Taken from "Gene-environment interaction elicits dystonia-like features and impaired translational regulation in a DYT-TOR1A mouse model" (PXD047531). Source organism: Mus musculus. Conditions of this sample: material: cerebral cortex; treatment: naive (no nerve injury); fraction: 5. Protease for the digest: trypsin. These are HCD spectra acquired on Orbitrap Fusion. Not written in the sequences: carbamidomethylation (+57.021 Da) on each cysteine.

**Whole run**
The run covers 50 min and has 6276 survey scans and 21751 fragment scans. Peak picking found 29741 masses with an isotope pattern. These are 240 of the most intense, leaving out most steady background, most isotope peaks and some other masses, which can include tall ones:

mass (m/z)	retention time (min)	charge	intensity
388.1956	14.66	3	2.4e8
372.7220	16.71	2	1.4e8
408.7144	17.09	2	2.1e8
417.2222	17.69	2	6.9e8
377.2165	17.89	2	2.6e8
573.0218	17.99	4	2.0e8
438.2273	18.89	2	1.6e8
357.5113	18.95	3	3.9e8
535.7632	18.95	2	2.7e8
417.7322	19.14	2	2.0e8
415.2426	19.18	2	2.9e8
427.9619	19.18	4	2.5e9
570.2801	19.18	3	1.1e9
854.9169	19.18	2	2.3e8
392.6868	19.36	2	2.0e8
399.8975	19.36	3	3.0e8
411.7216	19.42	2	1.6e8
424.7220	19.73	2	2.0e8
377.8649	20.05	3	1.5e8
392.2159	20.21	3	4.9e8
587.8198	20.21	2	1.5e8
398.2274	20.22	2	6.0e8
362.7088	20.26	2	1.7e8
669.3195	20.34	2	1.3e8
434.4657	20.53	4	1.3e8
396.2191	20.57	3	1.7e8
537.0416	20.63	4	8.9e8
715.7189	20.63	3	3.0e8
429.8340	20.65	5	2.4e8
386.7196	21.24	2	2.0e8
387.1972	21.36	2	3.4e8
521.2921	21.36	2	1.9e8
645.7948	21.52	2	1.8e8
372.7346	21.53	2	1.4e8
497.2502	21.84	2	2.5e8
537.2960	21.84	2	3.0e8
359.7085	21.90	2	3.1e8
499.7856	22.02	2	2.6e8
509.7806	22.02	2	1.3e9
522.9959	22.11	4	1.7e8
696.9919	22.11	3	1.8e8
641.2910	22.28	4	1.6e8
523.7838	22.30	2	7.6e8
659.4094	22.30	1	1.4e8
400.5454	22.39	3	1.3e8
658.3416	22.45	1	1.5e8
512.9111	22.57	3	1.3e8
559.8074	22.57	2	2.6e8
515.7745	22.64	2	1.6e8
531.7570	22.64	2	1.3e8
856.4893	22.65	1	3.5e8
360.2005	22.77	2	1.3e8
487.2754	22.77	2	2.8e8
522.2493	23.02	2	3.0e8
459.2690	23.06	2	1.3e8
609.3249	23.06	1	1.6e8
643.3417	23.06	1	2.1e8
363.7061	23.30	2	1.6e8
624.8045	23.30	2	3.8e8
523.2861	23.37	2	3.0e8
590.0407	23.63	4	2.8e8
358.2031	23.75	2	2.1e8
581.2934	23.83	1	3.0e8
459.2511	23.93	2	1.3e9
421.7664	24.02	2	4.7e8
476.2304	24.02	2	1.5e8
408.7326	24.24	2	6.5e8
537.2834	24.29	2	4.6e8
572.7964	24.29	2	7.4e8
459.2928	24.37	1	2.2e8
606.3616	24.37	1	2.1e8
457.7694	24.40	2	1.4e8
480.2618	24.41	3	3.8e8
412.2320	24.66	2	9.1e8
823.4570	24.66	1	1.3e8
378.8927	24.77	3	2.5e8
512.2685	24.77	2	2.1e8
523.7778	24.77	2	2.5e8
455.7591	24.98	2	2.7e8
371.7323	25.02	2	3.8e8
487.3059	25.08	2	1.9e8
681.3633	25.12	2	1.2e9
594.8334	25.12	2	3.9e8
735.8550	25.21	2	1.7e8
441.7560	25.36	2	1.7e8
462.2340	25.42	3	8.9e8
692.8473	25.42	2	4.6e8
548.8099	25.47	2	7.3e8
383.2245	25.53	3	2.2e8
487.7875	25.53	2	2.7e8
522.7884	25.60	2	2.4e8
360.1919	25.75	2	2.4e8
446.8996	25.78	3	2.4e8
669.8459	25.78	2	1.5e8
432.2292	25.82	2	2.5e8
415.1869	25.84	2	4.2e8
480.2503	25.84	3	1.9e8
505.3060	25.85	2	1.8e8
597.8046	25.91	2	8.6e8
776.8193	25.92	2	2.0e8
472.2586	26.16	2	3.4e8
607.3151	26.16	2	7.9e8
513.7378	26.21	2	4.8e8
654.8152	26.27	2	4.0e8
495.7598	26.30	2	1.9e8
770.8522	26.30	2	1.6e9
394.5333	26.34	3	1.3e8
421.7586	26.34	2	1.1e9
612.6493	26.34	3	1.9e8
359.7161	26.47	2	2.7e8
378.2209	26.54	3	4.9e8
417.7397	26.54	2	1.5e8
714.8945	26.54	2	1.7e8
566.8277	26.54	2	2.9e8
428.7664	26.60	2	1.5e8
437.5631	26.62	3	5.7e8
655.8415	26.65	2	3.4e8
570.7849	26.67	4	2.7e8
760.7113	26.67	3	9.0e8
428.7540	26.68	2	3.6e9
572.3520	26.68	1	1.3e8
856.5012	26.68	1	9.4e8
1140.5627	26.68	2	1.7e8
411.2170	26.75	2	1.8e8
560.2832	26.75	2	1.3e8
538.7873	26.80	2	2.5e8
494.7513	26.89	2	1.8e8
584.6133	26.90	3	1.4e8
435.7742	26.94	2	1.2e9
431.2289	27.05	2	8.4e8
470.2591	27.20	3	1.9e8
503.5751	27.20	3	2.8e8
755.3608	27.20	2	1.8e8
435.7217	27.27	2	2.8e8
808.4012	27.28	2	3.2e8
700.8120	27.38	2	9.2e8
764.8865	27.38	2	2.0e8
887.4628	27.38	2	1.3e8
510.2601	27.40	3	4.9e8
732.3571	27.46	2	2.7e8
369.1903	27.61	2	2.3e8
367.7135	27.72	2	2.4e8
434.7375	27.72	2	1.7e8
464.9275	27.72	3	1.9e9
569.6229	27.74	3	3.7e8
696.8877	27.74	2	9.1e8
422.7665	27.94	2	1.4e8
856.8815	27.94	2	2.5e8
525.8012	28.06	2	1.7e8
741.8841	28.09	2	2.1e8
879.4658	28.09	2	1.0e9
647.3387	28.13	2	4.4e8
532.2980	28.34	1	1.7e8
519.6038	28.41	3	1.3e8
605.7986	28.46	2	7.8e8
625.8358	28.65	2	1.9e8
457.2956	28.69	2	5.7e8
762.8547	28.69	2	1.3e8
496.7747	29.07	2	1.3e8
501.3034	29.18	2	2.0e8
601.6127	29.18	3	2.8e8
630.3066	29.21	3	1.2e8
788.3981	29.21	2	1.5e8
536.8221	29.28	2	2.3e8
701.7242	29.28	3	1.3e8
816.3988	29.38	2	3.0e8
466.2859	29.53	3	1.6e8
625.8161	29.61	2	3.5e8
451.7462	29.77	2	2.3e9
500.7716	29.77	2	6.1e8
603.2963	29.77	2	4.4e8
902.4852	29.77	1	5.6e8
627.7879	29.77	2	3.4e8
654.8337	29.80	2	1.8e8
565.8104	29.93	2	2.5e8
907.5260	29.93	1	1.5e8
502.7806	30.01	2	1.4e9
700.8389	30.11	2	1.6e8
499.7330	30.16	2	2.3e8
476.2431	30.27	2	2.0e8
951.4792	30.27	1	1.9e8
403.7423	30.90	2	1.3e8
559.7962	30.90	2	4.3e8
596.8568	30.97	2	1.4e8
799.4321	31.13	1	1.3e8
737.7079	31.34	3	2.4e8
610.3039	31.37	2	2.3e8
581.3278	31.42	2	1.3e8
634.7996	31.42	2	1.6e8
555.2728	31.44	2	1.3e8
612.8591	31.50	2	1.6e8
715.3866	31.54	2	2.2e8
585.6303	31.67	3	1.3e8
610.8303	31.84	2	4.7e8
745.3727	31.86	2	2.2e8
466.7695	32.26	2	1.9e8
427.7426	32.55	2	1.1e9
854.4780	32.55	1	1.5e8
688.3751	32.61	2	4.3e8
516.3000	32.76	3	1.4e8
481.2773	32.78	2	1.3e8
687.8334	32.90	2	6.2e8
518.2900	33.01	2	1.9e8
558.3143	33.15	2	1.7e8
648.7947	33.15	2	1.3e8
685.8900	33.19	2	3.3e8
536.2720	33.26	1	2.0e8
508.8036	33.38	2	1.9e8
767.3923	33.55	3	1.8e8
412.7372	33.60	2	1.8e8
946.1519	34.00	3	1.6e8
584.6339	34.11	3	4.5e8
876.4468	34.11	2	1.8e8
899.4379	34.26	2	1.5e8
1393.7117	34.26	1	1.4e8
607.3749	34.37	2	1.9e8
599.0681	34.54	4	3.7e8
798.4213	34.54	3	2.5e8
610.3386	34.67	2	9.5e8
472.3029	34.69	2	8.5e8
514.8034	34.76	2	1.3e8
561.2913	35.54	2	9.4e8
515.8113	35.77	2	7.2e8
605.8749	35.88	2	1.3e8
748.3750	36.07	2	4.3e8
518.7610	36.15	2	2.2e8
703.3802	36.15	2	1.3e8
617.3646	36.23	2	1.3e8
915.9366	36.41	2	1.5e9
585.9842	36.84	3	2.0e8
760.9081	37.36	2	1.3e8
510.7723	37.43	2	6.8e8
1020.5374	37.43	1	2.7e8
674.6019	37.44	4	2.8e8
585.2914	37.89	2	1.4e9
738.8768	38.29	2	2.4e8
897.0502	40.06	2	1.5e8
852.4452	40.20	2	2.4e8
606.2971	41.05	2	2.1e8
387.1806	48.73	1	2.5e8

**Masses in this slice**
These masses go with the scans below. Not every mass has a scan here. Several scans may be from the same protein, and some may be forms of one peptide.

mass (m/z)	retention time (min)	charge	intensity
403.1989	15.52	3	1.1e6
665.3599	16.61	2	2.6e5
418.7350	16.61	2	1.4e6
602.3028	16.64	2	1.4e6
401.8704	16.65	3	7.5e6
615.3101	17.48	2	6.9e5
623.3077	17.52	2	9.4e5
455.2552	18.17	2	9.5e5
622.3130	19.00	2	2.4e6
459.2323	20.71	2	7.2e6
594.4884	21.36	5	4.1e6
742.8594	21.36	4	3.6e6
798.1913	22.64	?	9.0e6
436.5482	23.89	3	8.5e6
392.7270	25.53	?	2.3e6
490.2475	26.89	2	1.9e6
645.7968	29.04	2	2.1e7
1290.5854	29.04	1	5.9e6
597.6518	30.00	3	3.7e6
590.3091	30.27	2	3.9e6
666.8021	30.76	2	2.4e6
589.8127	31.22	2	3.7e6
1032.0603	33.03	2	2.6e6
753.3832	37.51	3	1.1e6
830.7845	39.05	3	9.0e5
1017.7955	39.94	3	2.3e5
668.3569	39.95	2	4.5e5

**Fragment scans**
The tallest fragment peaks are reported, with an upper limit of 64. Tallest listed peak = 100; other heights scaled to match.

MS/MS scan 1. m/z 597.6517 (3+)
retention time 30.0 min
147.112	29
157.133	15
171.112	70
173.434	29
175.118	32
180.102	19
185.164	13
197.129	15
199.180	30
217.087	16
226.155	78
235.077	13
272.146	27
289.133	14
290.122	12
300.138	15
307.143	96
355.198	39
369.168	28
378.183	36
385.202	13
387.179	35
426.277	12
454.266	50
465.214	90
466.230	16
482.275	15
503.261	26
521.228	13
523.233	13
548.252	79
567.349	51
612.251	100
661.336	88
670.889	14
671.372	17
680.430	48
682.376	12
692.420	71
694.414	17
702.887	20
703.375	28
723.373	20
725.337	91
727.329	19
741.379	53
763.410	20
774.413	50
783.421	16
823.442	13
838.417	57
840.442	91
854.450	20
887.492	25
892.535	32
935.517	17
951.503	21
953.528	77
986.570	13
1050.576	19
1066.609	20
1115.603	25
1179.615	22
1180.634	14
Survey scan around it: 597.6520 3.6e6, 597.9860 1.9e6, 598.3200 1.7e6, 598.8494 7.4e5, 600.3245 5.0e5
Ion assignments: y1 +K = 147.11 | y2 +C = 307.14 | y3 +A = 378.18 | y4 +S = 465.21 | y5 +M(+15.99) = 612.25 | y6 +L = 725.34 | y7 +L = 838.42 | y8 +L = 951.50 | y9 +V = 1050.58 | y10 +E = 1179.62 | y12^2+ +PK = 702.89 | b2 +VA = 171.11 | b7 = 741.38 | b8 +V = 840.44 | b9 +L = 953.53 | b10 +L = 1066.61 | y2-H2O = 289.13 | y2-NH3 = 290.12 | y5-CH4SO = 548.25 | y6-CH4SO = 661.34 | y9-CH4SO = 986.57 | y12-CH4SO^2+ = 670.89 | b5-H2O = 466.23 | b7-H2O = 723.37 | b9-H2O = 935.52 | int. PK = 226.16 | int. M(+15.99)S = 235.08 | int. PKE = 355.20 | int. PKEV = 454.27 | int. PKEVL = 567.35
Possible sequences: {"VATDPKEVLLLM(+15.99)SACK": "secure, 99%"}
Protein: Isoform 2 of Synaptoporin (Synpr, Q8BGN8-2) (or a close relative)

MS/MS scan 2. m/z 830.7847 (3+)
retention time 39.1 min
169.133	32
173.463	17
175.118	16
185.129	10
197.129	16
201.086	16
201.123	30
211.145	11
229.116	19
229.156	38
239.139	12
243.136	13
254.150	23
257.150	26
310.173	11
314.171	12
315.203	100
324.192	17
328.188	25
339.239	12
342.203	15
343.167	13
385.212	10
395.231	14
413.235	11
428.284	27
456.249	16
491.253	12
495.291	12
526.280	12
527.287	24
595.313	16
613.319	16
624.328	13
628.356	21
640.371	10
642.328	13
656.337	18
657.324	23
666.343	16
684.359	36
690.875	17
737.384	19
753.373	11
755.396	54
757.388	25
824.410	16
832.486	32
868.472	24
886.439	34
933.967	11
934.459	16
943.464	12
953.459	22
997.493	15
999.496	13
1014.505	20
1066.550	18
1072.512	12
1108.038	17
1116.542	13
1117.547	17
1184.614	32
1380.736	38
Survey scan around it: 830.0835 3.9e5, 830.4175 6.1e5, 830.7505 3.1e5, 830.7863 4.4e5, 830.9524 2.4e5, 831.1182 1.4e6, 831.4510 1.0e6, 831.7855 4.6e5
Ion assignments: y3 +PAK = 315.20 | y4 +L = 428.28 | y6 +AE = 628.36 | y8 +EE = 886.44 | y9 +Q = 1014.51 | y11 +GL = 1184.61 | y13 +PV = 1380.74 | y13^2+ = 690.88 | b2 +EV = 229.12 | b3 +L = 342.20 | b4 +A = 413.24 | b6 +EA = 613.32 | b7 +A = 684.36 | b8 +A = 755.40 | b9 +I = 868.47 | y9-NH3 = 997.49 | y21-NH3^2+ = 1066.55 | b3-H2O = 324.19 | b4-H2O = 395.23 | b6-H2O = 595.31 | b7-H2O = 666.34 | b8-H2O = 737.38 | a2 = 201.12 | int. PV-CO = 169.13 | int. LA = 185.13 | int. PV = 197.13 | int. AE = 201.09 | int. LP = 211.15 | int. LE = 243.14 | int. PVG = 254.15 | int. LAE = 314.17 | int. PVGLQ = 495.29
Possible sequences: {"EVLAEAAAILEPVGLQEEAELPAK": "secure, 99%"}
Protein: Outer kinetochore KNL1 complex subunit ZWINT (Zwint, Q9CQU5)

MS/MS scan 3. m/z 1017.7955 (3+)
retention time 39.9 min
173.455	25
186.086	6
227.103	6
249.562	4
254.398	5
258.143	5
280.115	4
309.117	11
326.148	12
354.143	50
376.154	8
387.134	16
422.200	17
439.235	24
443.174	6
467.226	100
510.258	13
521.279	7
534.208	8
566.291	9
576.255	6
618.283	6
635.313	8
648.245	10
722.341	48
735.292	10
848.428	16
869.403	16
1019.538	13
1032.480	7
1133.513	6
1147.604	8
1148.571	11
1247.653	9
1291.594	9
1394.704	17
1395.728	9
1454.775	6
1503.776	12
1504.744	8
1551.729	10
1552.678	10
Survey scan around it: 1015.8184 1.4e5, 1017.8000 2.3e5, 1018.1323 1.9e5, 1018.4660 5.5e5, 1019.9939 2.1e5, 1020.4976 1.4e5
Ion assignments: y4 = 510.26 | y6 +PD = 722.34 | y7 +F = 869.40 | y8 +Y = 1032.48 | y9 +T = 1133.51 | y11 +GT = 1291.59 | y13 +PY = 1551.73 | b4 = 354.14 | b5 +I = 467.23 | b6 +V = 566.29 | y2-H2O = 258.14 | b7-H2O = 635.31 | a4 = 326.15 | a5 = 439.24 | int. PE = 227.10 | int. PDY = 376.15 | int. PEC = 387.13 | int. PECF = 534.21 | int. PECFN = 648.25
Possible sequences: {"(-17.03)-QGANIVSLPECFNSPYGTTYFPDYAEK": "probable, 90%"}
Protein: Omega-amidase NIT2 (Nit2, Q9JHW2)

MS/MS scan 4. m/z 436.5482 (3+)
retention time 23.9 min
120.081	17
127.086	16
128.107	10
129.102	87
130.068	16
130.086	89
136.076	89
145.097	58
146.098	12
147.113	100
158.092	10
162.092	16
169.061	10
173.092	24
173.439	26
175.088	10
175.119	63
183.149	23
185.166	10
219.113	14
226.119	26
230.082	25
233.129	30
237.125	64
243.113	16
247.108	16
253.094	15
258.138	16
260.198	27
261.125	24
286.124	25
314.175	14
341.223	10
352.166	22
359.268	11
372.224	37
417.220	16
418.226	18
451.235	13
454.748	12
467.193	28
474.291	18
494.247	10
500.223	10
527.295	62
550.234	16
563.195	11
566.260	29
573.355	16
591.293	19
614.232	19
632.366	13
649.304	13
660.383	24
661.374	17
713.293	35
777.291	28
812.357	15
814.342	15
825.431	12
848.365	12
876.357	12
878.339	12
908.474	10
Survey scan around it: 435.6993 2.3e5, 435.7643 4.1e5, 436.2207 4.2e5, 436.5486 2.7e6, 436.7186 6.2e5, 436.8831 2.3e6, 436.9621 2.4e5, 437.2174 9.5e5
Ion assignments: y1 +K = 147.11 | y2 +I = 260.20 | y3 +V = 359.27 | y4 +D = 474.29 | y5 +V = 573.36 | y7 +DH = 825.43 | b2 +AT = 173.09 | y1-H2O = 129.10 | y1-NH3 = 130.09 | a2 = 145.10 | int. YM(+15.99)DH = 563.20 | Imm-Y = 136.08
Possible sequences: {"ATYM(+15.99)DHVDVIK": "secure, 99%"}
Protein: Outer kinetochore KNL1 complex subunit ZWINT (Zwint, Q9CQU5)

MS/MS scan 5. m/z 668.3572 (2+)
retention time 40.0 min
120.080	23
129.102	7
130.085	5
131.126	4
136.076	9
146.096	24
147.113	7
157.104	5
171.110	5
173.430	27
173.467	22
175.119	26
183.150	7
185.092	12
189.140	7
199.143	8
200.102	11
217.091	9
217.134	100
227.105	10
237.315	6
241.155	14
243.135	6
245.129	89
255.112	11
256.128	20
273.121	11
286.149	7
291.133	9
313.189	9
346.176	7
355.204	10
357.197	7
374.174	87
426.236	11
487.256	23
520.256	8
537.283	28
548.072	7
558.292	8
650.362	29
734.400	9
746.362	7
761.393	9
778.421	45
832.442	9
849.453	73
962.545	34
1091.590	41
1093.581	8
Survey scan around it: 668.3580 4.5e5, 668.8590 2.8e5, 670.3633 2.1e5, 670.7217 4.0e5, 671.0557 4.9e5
Ion assignments: y1 +R = 175.12 | y4 +YAQ = 537.28 | y5 +I = 650.36 | y6 +Q = 778.42 | y7 +A = 849.45 | y8 +L = 962.55 | y9 +E = 1091.59 | b2 +(+26.02)-FA = 245.13 | b3 +E = 374.17 | b4 +L = 487.26 | b5 +A = 558.29 | y2-NH3 = 286.15 | y4-NH3 = 520.26 | y6-NH3 = 761.39 | y7-NH3 = 832.44 | a1 = 146.10 | a2 = 217.13 | a3 = 346.18 | int. AQ = 200.10 | int. EL = 243.14 | int. LAQ = 313.19 | Imm-F = 120.08 | Imm-Y = 136.08
Possible sequences: {"(+26.02)-FAELAQIYAQR": "probable, 85%", "none of these": "outside chance, 15%"}
Protein: Omega-amidase NIT2 (Nit2, Q9JHW2)

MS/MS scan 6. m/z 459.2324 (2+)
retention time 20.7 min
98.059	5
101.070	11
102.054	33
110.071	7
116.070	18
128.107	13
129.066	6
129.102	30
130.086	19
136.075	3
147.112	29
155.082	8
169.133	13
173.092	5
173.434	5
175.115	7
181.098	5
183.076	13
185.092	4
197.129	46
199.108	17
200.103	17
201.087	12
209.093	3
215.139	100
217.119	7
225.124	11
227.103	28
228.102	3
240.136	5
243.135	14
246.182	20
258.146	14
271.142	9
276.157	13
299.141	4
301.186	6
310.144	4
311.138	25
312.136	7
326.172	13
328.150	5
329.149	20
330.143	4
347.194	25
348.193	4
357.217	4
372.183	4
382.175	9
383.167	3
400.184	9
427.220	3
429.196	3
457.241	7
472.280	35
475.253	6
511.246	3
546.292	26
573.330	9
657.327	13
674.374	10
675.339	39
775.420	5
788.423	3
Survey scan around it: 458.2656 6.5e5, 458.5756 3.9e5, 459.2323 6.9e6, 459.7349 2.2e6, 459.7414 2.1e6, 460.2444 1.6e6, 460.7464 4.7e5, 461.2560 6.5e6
Ion assignments: y1 +K = 147.11 | y2 +V = 246.18 | y5 +ENG = 546.29 | y6 +E = 675.34 | y7 +I = 788.42 | b2 +EI = 243.14 | b3 +E = 372.18 | y1-H2O = 129.10 | y1-NH3 = 130.09 | y6-H2O = 657.33 | b2-H2O = 225.12 | a1 = 102.05 | a2 = 215.14 | int. NGV = 271.14 | int. ENGV = 400.18
Possible sequences: {"EIEENGVK": "probable, 95%"}
Protein: 17S U2 SnRNP complex component HTATSF1 (Htatsf1, Q8BGC0)

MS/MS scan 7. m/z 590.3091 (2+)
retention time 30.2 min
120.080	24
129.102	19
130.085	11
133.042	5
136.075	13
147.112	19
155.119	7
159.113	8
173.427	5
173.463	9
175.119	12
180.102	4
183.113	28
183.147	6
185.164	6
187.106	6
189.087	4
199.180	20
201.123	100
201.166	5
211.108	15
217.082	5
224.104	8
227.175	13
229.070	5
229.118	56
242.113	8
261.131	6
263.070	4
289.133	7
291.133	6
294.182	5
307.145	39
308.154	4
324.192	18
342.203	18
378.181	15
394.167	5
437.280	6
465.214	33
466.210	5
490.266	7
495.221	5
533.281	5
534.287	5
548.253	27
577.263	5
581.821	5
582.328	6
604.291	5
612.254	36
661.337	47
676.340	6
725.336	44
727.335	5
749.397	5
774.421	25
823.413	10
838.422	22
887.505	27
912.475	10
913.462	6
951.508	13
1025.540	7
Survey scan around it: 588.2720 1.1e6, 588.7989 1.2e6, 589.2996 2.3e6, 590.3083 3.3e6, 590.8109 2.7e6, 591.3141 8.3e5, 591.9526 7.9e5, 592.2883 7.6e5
Compared with scan 1, this peptide measures about 611.33 Da lighter. Shared peaks include that scan's y1, y2, y3, y4, y5, y6, y7 and y8. Moved by the same mass: that scan's b8 to 229.12 (b2 here), b9 to 342.20 (b3 here).
Ion assignments: y1 +K = 147.11 | y2 +C = 307.15 | y3 +A = 378.18 | y4 +S = 465.21 | y5 +M(+15.99) = 612.25 | y6 +L = 725.34 | y7 +L = 838.42 | y8 +L = 951.51 | b2 +EV = 229.12 | b3 +L = 342.20 | y1-H2O = 129.10 | y1-NH3 = 130.09 | y2-H2O = 289.13 | y5-CH4SO = 548.25 | y6-CH4SO = 661.34 | y7-CH4SO = 774.42 | y8-CH4SO = 887.51 | b2-H2O = 211.11 | b3-H2O = 324.19 | b4-H2O = 437.28 | a2 = 201.12 | int. LL-CO = 199.18 | int. LL = 227.18 | Imm-C(cam) = 133.04
Possible sequences: {"EVLLLM(+15.99)SACK": "secure, 99%"}
Protein: Isoform 2 of Synaptoporin (Synpr, Q8BGN8-2) (or a close relative)

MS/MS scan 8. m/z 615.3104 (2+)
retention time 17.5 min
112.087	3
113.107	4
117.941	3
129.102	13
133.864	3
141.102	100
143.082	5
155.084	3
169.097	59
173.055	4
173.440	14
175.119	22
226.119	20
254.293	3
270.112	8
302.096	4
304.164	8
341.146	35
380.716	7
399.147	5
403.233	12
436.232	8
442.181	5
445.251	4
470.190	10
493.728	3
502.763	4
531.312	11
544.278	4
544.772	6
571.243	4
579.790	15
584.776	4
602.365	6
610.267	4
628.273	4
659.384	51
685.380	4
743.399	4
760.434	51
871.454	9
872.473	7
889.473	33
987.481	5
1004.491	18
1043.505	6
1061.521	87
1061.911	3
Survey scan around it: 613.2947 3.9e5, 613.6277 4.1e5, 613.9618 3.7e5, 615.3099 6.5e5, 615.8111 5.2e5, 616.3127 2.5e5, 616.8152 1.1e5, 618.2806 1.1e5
Ion assignments: y1 +R = 175.12 | y2 +E = 304.16 | y3 +V = 403.23 | y5 +AK = 602.37 | y6 +G = 659.38 | y7 +T = 760.43 | y7^2+ = 380.72 | y8 +E = 889.47 | y9 +D = 1004.49 | y9^2+ = 502.76 | y10 +G = 1061.52 | b2 +(+26.02)-AA = 169.10 | b3 +G = 226.12 | b4 +D = 341.15 | b5 +E = 470.19 | b6 +T = 571.24 | y7-NH3 = 743.40 | y8-H2O = 871.45 | y8-H2O^2+ = 436.23 | y9-NH3 = 987.48 | y10-H2O = 1043.51 | a2 = 141.10 | int. GD = 173.06 | Imm-R-NH3 = 112.09
Possible sequences: {"(+26.02)-AAGDETGAKVER": "favoured, 80%", "none of these": "outside chance, 20%"}
Protein: Small ribosomal subunit protein eS1 (Rps3a, P97351), if the peptide is right

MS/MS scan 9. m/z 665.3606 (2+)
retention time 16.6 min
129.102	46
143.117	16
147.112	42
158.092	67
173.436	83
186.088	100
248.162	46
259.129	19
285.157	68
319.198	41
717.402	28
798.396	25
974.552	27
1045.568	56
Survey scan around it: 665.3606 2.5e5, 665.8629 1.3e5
Ion assignments: y1 +K = 147.11 | y2 +T = 248.16 | y3 +A = 319.20 | y7 = 717.40 | y10 +AEK = 1045.57 | b2 +NA = 186.09 | b3 +V = 285.16 | y1-H2O = 129.10 | a2 = 158.09
Possible sequences: {"NAVAEKNNAVATK": "secure, 99%"}
Protein: Outer kinetochore KNL1 complex subunit ZWINT (Zwint, Q9CQU5)

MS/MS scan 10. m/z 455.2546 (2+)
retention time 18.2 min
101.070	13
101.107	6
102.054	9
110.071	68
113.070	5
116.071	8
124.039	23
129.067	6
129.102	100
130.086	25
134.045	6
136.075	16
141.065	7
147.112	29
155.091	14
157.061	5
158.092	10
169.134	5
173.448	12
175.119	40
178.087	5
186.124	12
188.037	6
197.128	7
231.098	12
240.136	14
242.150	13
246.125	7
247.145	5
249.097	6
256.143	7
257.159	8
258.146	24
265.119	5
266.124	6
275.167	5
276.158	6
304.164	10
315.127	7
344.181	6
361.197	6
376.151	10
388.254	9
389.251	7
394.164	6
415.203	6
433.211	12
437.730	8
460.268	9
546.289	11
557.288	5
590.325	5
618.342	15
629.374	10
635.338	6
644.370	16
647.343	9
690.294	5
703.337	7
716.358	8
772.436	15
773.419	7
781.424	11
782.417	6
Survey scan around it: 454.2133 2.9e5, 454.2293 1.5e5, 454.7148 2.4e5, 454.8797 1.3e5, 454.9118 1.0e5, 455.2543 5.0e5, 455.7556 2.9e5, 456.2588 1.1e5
Ion assignments: y1 +K = 147.11 | y2 +Q = 275.17 | y3 +L = 388.25 | y5 +TE = 618.34 | b5 = 635.34 | y1-H2O = 129.10 | y1-NH3 = 130.09 | y2-H2O = 257.16 | y2-NH3 = 258.15 | a1 = 101.11 | Imm-Q = 101.07 | Imm-E = 102.05 | Imm-Y = 136.08
Possible sequences: {"KYTELQK": "secure, 99%"}
Protein: Outer kinetochore KNL1 complex subunit ZWINT (Zwint, Q9CQU5)

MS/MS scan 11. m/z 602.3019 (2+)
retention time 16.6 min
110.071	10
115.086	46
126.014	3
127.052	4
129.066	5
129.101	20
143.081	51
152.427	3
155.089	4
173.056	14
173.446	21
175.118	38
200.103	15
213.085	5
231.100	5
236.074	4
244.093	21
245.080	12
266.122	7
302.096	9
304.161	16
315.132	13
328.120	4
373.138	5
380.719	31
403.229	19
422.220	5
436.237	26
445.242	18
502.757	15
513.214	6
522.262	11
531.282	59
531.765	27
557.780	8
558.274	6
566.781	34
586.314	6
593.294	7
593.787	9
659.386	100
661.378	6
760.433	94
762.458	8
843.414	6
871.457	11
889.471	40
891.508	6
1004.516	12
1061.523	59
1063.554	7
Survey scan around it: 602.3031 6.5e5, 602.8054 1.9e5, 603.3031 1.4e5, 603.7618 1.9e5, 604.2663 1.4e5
Ion assignments: y1 +R = 175.12 | y2 +E = 304.16 | y3 +V = 403.23 | y6 +GAK = 659.39 | y7 +T = 760.43 | y7^2+ = 380.72 | y8 +E = 889.47 | y8^2+ = 445.24 | y9 +D = 1004.52 | y9^2+ = 502.76 | y10 +G = 1061.52 | y11^2+ +A = 566.78 | b2 +AA = 143.08 | b3 +G = 200.10 | b4 +D = 315.13 | y8-H2O = 871.46 | y8-H2O^2+ = 436.24 | y10-H2O^2+ = 522.26 | y11-H2O^2+ = 557.78 | y11-NH3^2+ = 558.27 | a2 = 115.09 | p-H2O^2+ = 593.29 | p-NH3^2+ = 593.79 | int. AG = 129.07 | int. GD = 173.06 | int. ET-H2O = 213.09 | int. ET = 231.10 | int. AGD = 244.09 | int. GDE = 302.10 | int. AGDE = 373.14
Possible sequences: {"AAGDETGAKVER": "secure, 99%"}
Protein: Small ribosomal subunit protein eS1 (Rps3a, P97351)

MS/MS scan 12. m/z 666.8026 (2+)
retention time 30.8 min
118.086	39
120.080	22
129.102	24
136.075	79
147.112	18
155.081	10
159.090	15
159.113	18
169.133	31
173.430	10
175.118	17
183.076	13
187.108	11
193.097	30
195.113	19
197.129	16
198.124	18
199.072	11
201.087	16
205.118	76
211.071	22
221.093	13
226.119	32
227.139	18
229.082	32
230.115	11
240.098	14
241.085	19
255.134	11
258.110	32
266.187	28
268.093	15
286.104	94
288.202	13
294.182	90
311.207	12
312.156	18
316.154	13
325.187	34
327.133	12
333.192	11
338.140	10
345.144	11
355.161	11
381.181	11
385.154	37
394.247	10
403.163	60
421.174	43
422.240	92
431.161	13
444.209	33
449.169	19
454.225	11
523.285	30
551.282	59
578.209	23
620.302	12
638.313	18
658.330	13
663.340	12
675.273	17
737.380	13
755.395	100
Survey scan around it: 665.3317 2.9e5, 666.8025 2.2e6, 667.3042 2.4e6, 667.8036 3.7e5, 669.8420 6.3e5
Ion assignments: y1 +V = 118.09 | y2 +S = 205.12 | y6 = 658.33 | y7 +P = 755.40 | b2 +(+42.01)-AD = 229.08 | b3 +G = 286.10 | b4 +Y = 449.17 | b5 +E = 578.21 | b6 +P = 675.27 | y2-H2O = 187.11 | y3-H2O = 316.15 | y4-H2O = 444.21 | y7-H2O = 737.38 | b2-H2O = 211.07 | b3-H2O = 268.09 | b4-H2O = 431.16 | a2 = 201.09 | a3 = 258.11 | a4 = 421.17 | int. PPV = 294.18 | int. PVQ = 325.19 | int. PPVQ = 422.24 | int. PPVQE = 551.28 | int. PPVQES = 638.31 | Imm-Y = 136.08
Possible sequences: {"(+42.01)-ADGYEPPVQESV": "probable, 90%"}
Protein: Small ribosomal subunit protein eS1 (Rps3a, P97351)

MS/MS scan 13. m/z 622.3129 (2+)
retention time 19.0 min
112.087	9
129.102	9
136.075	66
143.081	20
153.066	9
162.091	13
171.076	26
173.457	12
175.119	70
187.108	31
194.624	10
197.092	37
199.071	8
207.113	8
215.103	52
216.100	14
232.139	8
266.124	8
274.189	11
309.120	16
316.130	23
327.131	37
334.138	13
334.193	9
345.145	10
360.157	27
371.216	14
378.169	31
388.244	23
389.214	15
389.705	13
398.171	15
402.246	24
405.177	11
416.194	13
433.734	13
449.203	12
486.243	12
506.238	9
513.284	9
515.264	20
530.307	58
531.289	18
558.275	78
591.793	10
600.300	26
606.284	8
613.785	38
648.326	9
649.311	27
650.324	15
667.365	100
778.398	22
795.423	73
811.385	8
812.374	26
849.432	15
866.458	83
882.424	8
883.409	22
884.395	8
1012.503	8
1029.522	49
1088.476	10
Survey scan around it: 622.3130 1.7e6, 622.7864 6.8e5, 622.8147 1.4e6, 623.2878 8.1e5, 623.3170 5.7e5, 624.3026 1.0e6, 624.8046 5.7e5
Ion assignments: y1 +R = 175.12 | y2 +V = 274.19 | y3 +Q = 402.25 | y4 +Q = 530.31 | y5 +H = 667.37 | y6 +Q = 795.42 | y7 +A = 866.46 | y7^2+ = 433.73 | y8 +Y = 1029.52 | y8^2+ = 515.26 | b2 +(+26.02)-TS = 215.10 | b3 +Y = 378.17 | b4 +A = 449.20 | y4-NH3 = 513.28 | y6-NH3 = 778.40 | y6-NH3^2+ = 389.71 | y7-NH3 = 849.43 | y8-NH3 = 1012.50 | b2-H2O = 197.09 | b3-H2O = 360.16 | a2 = 187.11 | int. QH = 266.12 | Imm-R-NH3 = 112.09 | Imm-Y = 136.08
Possible sequences: {"(+26.02)-TSYAQHQQVR": "probable, 90%"}
Protein: Small ribosomal subunit protein eS1 (Rps3a, P97351)

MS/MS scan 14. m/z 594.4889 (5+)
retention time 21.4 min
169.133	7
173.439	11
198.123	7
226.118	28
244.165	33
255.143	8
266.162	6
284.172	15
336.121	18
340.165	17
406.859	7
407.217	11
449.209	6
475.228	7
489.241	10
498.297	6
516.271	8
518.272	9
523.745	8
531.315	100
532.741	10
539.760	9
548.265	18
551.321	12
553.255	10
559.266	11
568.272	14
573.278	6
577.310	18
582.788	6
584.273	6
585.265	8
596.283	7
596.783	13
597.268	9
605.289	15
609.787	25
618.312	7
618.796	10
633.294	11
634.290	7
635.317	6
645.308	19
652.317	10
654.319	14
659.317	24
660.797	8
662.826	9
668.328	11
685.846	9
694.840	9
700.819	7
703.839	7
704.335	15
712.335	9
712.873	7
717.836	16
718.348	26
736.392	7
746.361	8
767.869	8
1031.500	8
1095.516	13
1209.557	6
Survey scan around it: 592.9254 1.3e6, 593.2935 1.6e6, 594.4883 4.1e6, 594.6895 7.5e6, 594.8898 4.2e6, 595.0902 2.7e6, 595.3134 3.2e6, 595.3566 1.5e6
Ion assignments: y2 +HK = 284.17 | y4 +TI = 498.30 | y6 +TH = 736.39 | y9 +PDM(+15.99) = 1095.52 | y9^2+ = 548.27 | y10 +N = 1209.56 | y10^2+ = 605.29 | y12^2+ +PQ = 717.84 | b6 = 652.32 | b13^2+ = 668.33 | b14^2+ +A = 703.84 | b15^2+ +Q = 767.87 | y2-H2O = 266.16 | y9-NH3^2+ = 539.76 | y10-H2O^2+ = 596.28 | y10-NH3^2+ = 596.78 | y11-NH3^2+ = 660.80 | y12-CH4SO^2+ = 685.85 | b11-H2O^2+ = 573.28 | b13-H2O^2+ = 659.32 | b14-H2O^2+ = 694.84 | a2 = 169.13
Possible sequences: {"VPGNFHVSTHSATAQPQNPDM(+15.99)THTIHK": "probable, 90%"}
Protein: Endoplasmic reticulum-Golgi intermediate compartment protein 1 (Ergic1, Q9DC16)

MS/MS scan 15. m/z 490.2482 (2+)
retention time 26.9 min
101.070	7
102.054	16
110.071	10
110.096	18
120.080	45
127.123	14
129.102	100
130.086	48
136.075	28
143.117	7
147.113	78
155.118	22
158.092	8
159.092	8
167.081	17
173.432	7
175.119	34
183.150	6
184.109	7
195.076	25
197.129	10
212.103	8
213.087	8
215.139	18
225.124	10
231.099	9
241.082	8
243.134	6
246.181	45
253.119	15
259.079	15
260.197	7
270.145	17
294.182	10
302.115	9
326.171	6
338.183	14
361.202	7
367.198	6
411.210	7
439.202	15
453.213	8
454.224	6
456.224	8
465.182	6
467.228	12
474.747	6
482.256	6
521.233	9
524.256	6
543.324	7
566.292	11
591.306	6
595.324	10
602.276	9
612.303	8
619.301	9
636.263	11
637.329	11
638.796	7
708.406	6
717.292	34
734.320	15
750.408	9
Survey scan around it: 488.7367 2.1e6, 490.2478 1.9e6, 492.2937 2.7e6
Ion assignments: y1 +K = 147.11 | y2 +V = 246.18 | b1 +(+26.02)-K = 155.12 | b2 +D = 270.15 | b3 +W = 456.22 | b5 +YD = 734.32 | y1-H2O = 129.10 | y1-NH3 = 130.09 | b2-NH3 = 253.12 | b3-NH3 = 439.20 | b5-NH3 = 717.29 | a1 = 127.12 | Imm-Y = 136.08 | Imm-W = 159.09
Possible sequences: {"(+26.02)-KDWYDVK": "probable, 90%"}
Protein: Small ribosomal subunit protein eS1 (Rps3a, P97351)

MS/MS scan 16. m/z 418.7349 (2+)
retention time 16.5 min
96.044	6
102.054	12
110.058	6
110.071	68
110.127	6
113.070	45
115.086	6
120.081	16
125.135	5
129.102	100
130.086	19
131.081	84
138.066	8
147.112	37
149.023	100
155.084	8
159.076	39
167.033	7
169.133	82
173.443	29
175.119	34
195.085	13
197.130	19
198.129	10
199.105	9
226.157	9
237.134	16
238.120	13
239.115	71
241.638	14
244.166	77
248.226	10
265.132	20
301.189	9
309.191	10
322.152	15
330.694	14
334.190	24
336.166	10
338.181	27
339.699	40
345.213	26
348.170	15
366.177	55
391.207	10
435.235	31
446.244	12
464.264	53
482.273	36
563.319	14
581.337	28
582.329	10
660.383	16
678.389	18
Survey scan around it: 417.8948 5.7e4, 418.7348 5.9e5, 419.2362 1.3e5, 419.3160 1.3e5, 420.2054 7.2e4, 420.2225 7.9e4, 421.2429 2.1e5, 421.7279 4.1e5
Ion assignments: y1 +K = 147.11 | y2 +P = 244.17 | y3 +T = 345.21 | y4 +H = 482.27 | y4^2+ = 241.64 | y5 +V = 581.34 | y6 +P = 678.39 | y6^2+ = 339.70 | b2 +GT = 159.08 | y1-H2O = 129.10 | y1-NH3 = 130.09 | y4-H2O = 464.26 | y6-H2O = 660.38 | y6-H2O^2+ = 330.69 | b3-H2O = 238.12 | a2 = 131.08 | int. HTP = 336.17 | int. VHT = 338.18 | int. TPVH = 435.24 | Imm-H = 110.07
Possible sequences: {"GTPVHTPK": "secure, 99%"}
Protein: Serine/threonine-protein kinase BRSK2 (Brsk2, Q69Z98)

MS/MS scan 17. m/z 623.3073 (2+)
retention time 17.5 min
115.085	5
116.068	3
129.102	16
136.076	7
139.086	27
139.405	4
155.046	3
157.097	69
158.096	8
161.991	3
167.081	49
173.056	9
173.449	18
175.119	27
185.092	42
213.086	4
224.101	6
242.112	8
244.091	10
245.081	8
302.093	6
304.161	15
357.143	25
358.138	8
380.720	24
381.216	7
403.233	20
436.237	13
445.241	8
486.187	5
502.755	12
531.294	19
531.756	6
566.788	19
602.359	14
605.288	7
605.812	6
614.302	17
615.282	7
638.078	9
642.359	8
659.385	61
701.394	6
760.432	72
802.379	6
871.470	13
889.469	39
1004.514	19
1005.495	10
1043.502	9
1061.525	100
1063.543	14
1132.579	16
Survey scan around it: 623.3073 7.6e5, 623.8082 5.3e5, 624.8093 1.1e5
Compared with scan 11, this peptide measures about 42.01 Da heavier. The peaks in common include scan 11's y7, y7^2+, y8, y8^2+, y9, y9^2+, y10 and y11^2+. Moved by the same mass: scan 11's b2 to 185.09, b3 to 242.11, b4 to 357.14.
Ion assignments: y1 +R = 175.12 | y2 +E = 304.16 | y3 +V = 403.23 | y5 +AK = 602.36 | y6 +G = 659.39 | y7 +T = 760.43 | y7^2+ = 380.72 | y8 +E = 889.47 | y8^2+ = 445.24 | y9 +D = 1004.51 | y9^2+ = 502.76 | y10 +G = 1061.53 | y11 +A = 1132.58 | y11^2+ = 566.79 | b2 +(+42.01)-AA = 185.09 | b3 +G = 242.11 | b4 +D = 357.14 | b5 +E = 486.19 | y6-NH3 = 642.36 | y8-H2O = 871.47 | y8-H2O^2+ = 436.24 | y10-H2O = 1043.50 | b2-H2O = 167.08 | b3-H2O = 224.10 | a2 = 157.10 | p-H2O^2+ = 614.30 | int. GD = 173.06
Possible sequences: {"(+42.01)-AAGDETGAKVER": "probable, 90%"}
Protein: Small ribosomal subunit protein eS1 (Rps3a, P97351)

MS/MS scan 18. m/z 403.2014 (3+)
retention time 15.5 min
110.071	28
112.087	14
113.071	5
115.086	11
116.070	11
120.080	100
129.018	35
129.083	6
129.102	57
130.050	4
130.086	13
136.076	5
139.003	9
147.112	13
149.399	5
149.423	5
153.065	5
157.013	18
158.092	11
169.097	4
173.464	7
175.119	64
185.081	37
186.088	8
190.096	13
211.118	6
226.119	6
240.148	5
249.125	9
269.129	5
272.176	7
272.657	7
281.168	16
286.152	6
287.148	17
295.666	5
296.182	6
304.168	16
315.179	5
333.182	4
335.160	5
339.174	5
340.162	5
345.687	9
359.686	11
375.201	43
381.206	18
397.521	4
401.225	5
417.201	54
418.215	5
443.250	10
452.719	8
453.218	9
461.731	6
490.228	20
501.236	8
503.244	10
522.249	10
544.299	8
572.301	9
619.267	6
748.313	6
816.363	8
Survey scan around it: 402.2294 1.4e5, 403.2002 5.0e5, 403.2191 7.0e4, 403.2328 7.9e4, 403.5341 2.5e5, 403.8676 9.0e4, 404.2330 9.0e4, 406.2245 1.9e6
Ion assignments: y1 +R = 175.12 | y3 +AE = 375.20 | y4 +D = 490.23 | y5 +E = 619.27 | y6 +E = 748.31 | b5^2+ = 359.69 | b6^2+ +D = 417.20 | b7^2+ +A = 452.72 | y1-NH3 = 158.09 | y2-H2O = 286.15 | y8-NH3^2+ = 522.25 | b2-NH3 = 287.15 | b3-NH3 = 443.25 | b4-NH3 = 572.30 | b6-NH3 = 816.36 | p-NH3^3+ = 397.52 | Imm-R-NH3 = 112.09 | Imm-F = 120.08 | b7^2+ iso1 = 453.22
Possible sequences: {"FRREEDAER": "probable, 90%"}
Protein: Splicing factor U2AF 26 kDa subunit (U2af1l4, Q8BGJ9)

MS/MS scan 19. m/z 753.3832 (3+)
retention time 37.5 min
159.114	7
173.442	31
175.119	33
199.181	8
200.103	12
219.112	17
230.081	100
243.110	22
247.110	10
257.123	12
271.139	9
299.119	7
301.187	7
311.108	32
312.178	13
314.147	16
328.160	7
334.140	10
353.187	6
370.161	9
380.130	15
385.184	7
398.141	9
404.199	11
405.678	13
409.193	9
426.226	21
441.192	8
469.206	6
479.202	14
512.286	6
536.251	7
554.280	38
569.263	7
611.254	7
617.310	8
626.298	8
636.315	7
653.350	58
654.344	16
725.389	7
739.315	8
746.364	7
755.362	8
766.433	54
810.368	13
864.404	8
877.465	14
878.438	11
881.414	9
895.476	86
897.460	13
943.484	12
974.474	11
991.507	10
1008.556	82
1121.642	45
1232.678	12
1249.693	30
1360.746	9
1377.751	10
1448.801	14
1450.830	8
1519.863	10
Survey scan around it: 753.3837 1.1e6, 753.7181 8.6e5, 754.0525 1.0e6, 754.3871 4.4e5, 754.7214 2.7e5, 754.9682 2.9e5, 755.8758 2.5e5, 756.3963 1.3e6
Ion assignments: y1 +R = 175.12 | y2 +H = 312.18 | y3 +N = 426.23 | y4 +Q = 554.28 | y5 +V = 653.35 | y6 +I = 766.43 | y7 +E = 895.48 | y8 +L = 1008.56 | y9 +L = 1121.64 | y10 +Q = 1249.69 | y11 +Q = 1377.75 | y12 +A = 1448.80 | y13 +A = 1519.86 | b2 +YM(+15.99) = 311.11 | b3 +S = 398.14 | b5 +VN = 611.25 | b6 +Q = 739.32 | y3-NH3 = 409.19 | y5-NH3 = 636.32 | y7-H2O = 877.47 | y7-NH3 = 878.44 | y10-NH3 = 1232.68 | y11-NH3 = 1360.75 | b2-CH4SO = 247.11 | b3-CH4SO = 334.14 | b3-H2O = 380.13 | b4-H2O = 479.20 | int. QA = 200.10 | int. NQ = 243.11 | int. QQ = 257.12 | int. QAA = 271.14 | int. NQA = 314.15 | int. AQQ = 328.16 | int. NQAA = 385.18
Possible sequences: {"YM(+15.99)SVNQAAQQLLEIVQNHR": "secure, 99%"}
Protein: Diphthine methyl ester synthase (Dph5, Q9CWQ0)

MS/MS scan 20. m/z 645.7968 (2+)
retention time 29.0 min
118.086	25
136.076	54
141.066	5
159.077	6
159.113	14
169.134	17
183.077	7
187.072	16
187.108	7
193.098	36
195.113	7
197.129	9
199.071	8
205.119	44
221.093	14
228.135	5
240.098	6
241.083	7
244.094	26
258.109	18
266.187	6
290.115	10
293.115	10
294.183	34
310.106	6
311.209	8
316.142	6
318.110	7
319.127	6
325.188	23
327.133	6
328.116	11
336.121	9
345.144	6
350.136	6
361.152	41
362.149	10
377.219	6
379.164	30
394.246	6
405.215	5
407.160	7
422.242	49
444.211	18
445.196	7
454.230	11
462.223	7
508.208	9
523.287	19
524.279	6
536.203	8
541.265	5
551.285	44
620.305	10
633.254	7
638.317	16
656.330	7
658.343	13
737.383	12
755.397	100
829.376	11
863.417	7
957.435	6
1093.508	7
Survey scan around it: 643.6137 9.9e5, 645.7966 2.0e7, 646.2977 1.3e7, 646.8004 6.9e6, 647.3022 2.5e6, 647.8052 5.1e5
Relative to scan 12, this peptide measures about 42.01 Da lighter. The peaks in common include that scan's y1, y2, y6 and y7. Shifted by that mass: scan 12's b2 to 187.07, b3 to 244.09, b4 to 407.16, b5 to 536.20, b6 to 633.25.
Ion assignments: y1 +V = 118.09 | y2 +S = 205.12 | y4 +QE = 462.22 | y6 +PV = 658.34 | y7 +P = 755.40 | b2 +AD = 187.07 | b3 +G = 244.09 | b4 +Y = 407.16 | b5 +E = 536.20 | b6 +P = 633.25 | b8 +PV = 829.38 | b9 +Q = 957.44 | y2-H2O = 187.11 | y4-H2O = 444.21 | y4-NH3 = 445.20 | y7-H2O = 737.38 | a2 = 159.08 | a4 = 379.16 | a5 = 508.21 | int. PPV = 294.18 | int. PVQ = 325.19 | int. QES-H2O = 327.13 | int. DGY = 336.12 | int. QES = 345.14 | int. GYE = 350.14 | int. PPVQ = 422.24 | int. PVQE = 454.23 | int. PVQES = 541.27 | int. PPVQE = 551.29 | int. PPVQES = 638.32 | Imm-Y = 136.08
Possible sequences: {"ADGYEPPVQESV": "secure, 99%"}
Protein: Small ribosomal subunit protein eS1 (Rps3a, P97351)

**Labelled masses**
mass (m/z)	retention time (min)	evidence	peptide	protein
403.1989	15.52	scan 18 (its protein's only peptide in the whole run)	FRREEDAER	U2af1l4 (rests on one peptide)
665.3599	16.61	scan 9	NAVAEKNNAVATK	Zwint
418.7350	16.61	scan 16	GTPVHTPK	Brsk2
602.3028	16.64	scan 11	AAGDETGAKVER	Rps3a
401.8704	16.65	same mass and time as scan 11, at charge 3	AAGDETGAKVER	Rps3a
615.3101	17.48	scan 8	(+26.02)-AAGDETGAKVER (uncertain)	Rps3a, if the peptide is right
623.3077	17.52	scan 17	(+42.01)-AAGDETGAKVER	Rps3a
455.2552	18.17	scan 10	KYTELQK	Zwint
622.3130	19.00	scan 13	(+26.02)-TSYAQHQQVR	Rps3a
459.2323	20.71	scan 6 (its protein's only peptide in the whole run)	EIEENGVK	Htatsf1 (rests on one peptide)
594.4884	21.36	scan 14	VPGNFHVSTHSATAQPQNPDM(+15.99)THTIHK	Ergic1
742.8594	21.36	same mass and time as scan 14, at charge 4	VPGNFHVSTHSATAQPQNPDM(+15.99)THTIHK	Ergic1
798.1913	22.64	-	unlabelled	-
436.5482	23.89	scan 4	ATYM(+15.99)DHVDVIK	Zwint
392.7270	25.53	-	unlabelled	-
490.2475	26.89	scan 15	(+26.02)-KDWYDVK	Rps3a
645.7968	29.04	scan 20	ADGYEPPVQESV	Rps3a
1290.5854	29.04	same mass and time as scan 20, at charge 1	ADGYEPPVQESV	Rps3a
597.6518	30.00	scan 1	VATDPKEVLLLM(+15.99)SACK	Synpr (or a close relative)
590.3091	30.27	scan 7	EVLLLM(+15.99)SACK	Synpr (or a close relative)
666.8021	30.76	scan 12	(+42.01)-ADGYEPPVQESV	Rps3a
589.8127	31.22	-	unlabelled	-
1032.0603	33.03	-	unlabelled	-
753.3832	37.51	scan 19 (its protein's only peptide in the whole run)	YM(+15.99)SVNQAAQQLLEIVQNHR	Dph5 (rests on one peptide)
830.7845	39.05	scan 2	EVLAEAAAILEPVGLQEEAELPAK	Zwint
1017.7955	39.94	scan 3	(-17.03)-QGANIVSLPECFNSPYGTTYFPDYAEK	Nit2
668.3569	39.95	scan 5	(+26.02)-FAELAQIYAQR	Nit2

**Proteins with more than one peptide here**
- Scans 1 and 7: 2 peptides of Isoform 2 of Synaptoporin (Synpr, Q8BGN8-2). These scans cover residues 164-179 of its 285 residues. Each could also come from a close relative.
- Scans 2, 4, 9 and 10: 4 peptides of Outer kinetochore KNL1 complex subunit ZWINT (Zwint, Q9CQU5). These scans cover residues 7-43, 107-117 and 133-139 of its 252 residues.
- Scans 3 and 5: 2 peptides of Omega-amidase NIT2 (Nit2, Q9JHW2). These scans cover residues 34-60 and 158-168 of its 276 residues.
- Scans 11, 12, 13, 15, 17 and 20: 4 peptides of Small ribosomal subunit protein eS1 (Rps3a, P97351). These scans cover residues 28-34, 153-162 and 241-264 of its 264 residues. Scan 8 may belong here too.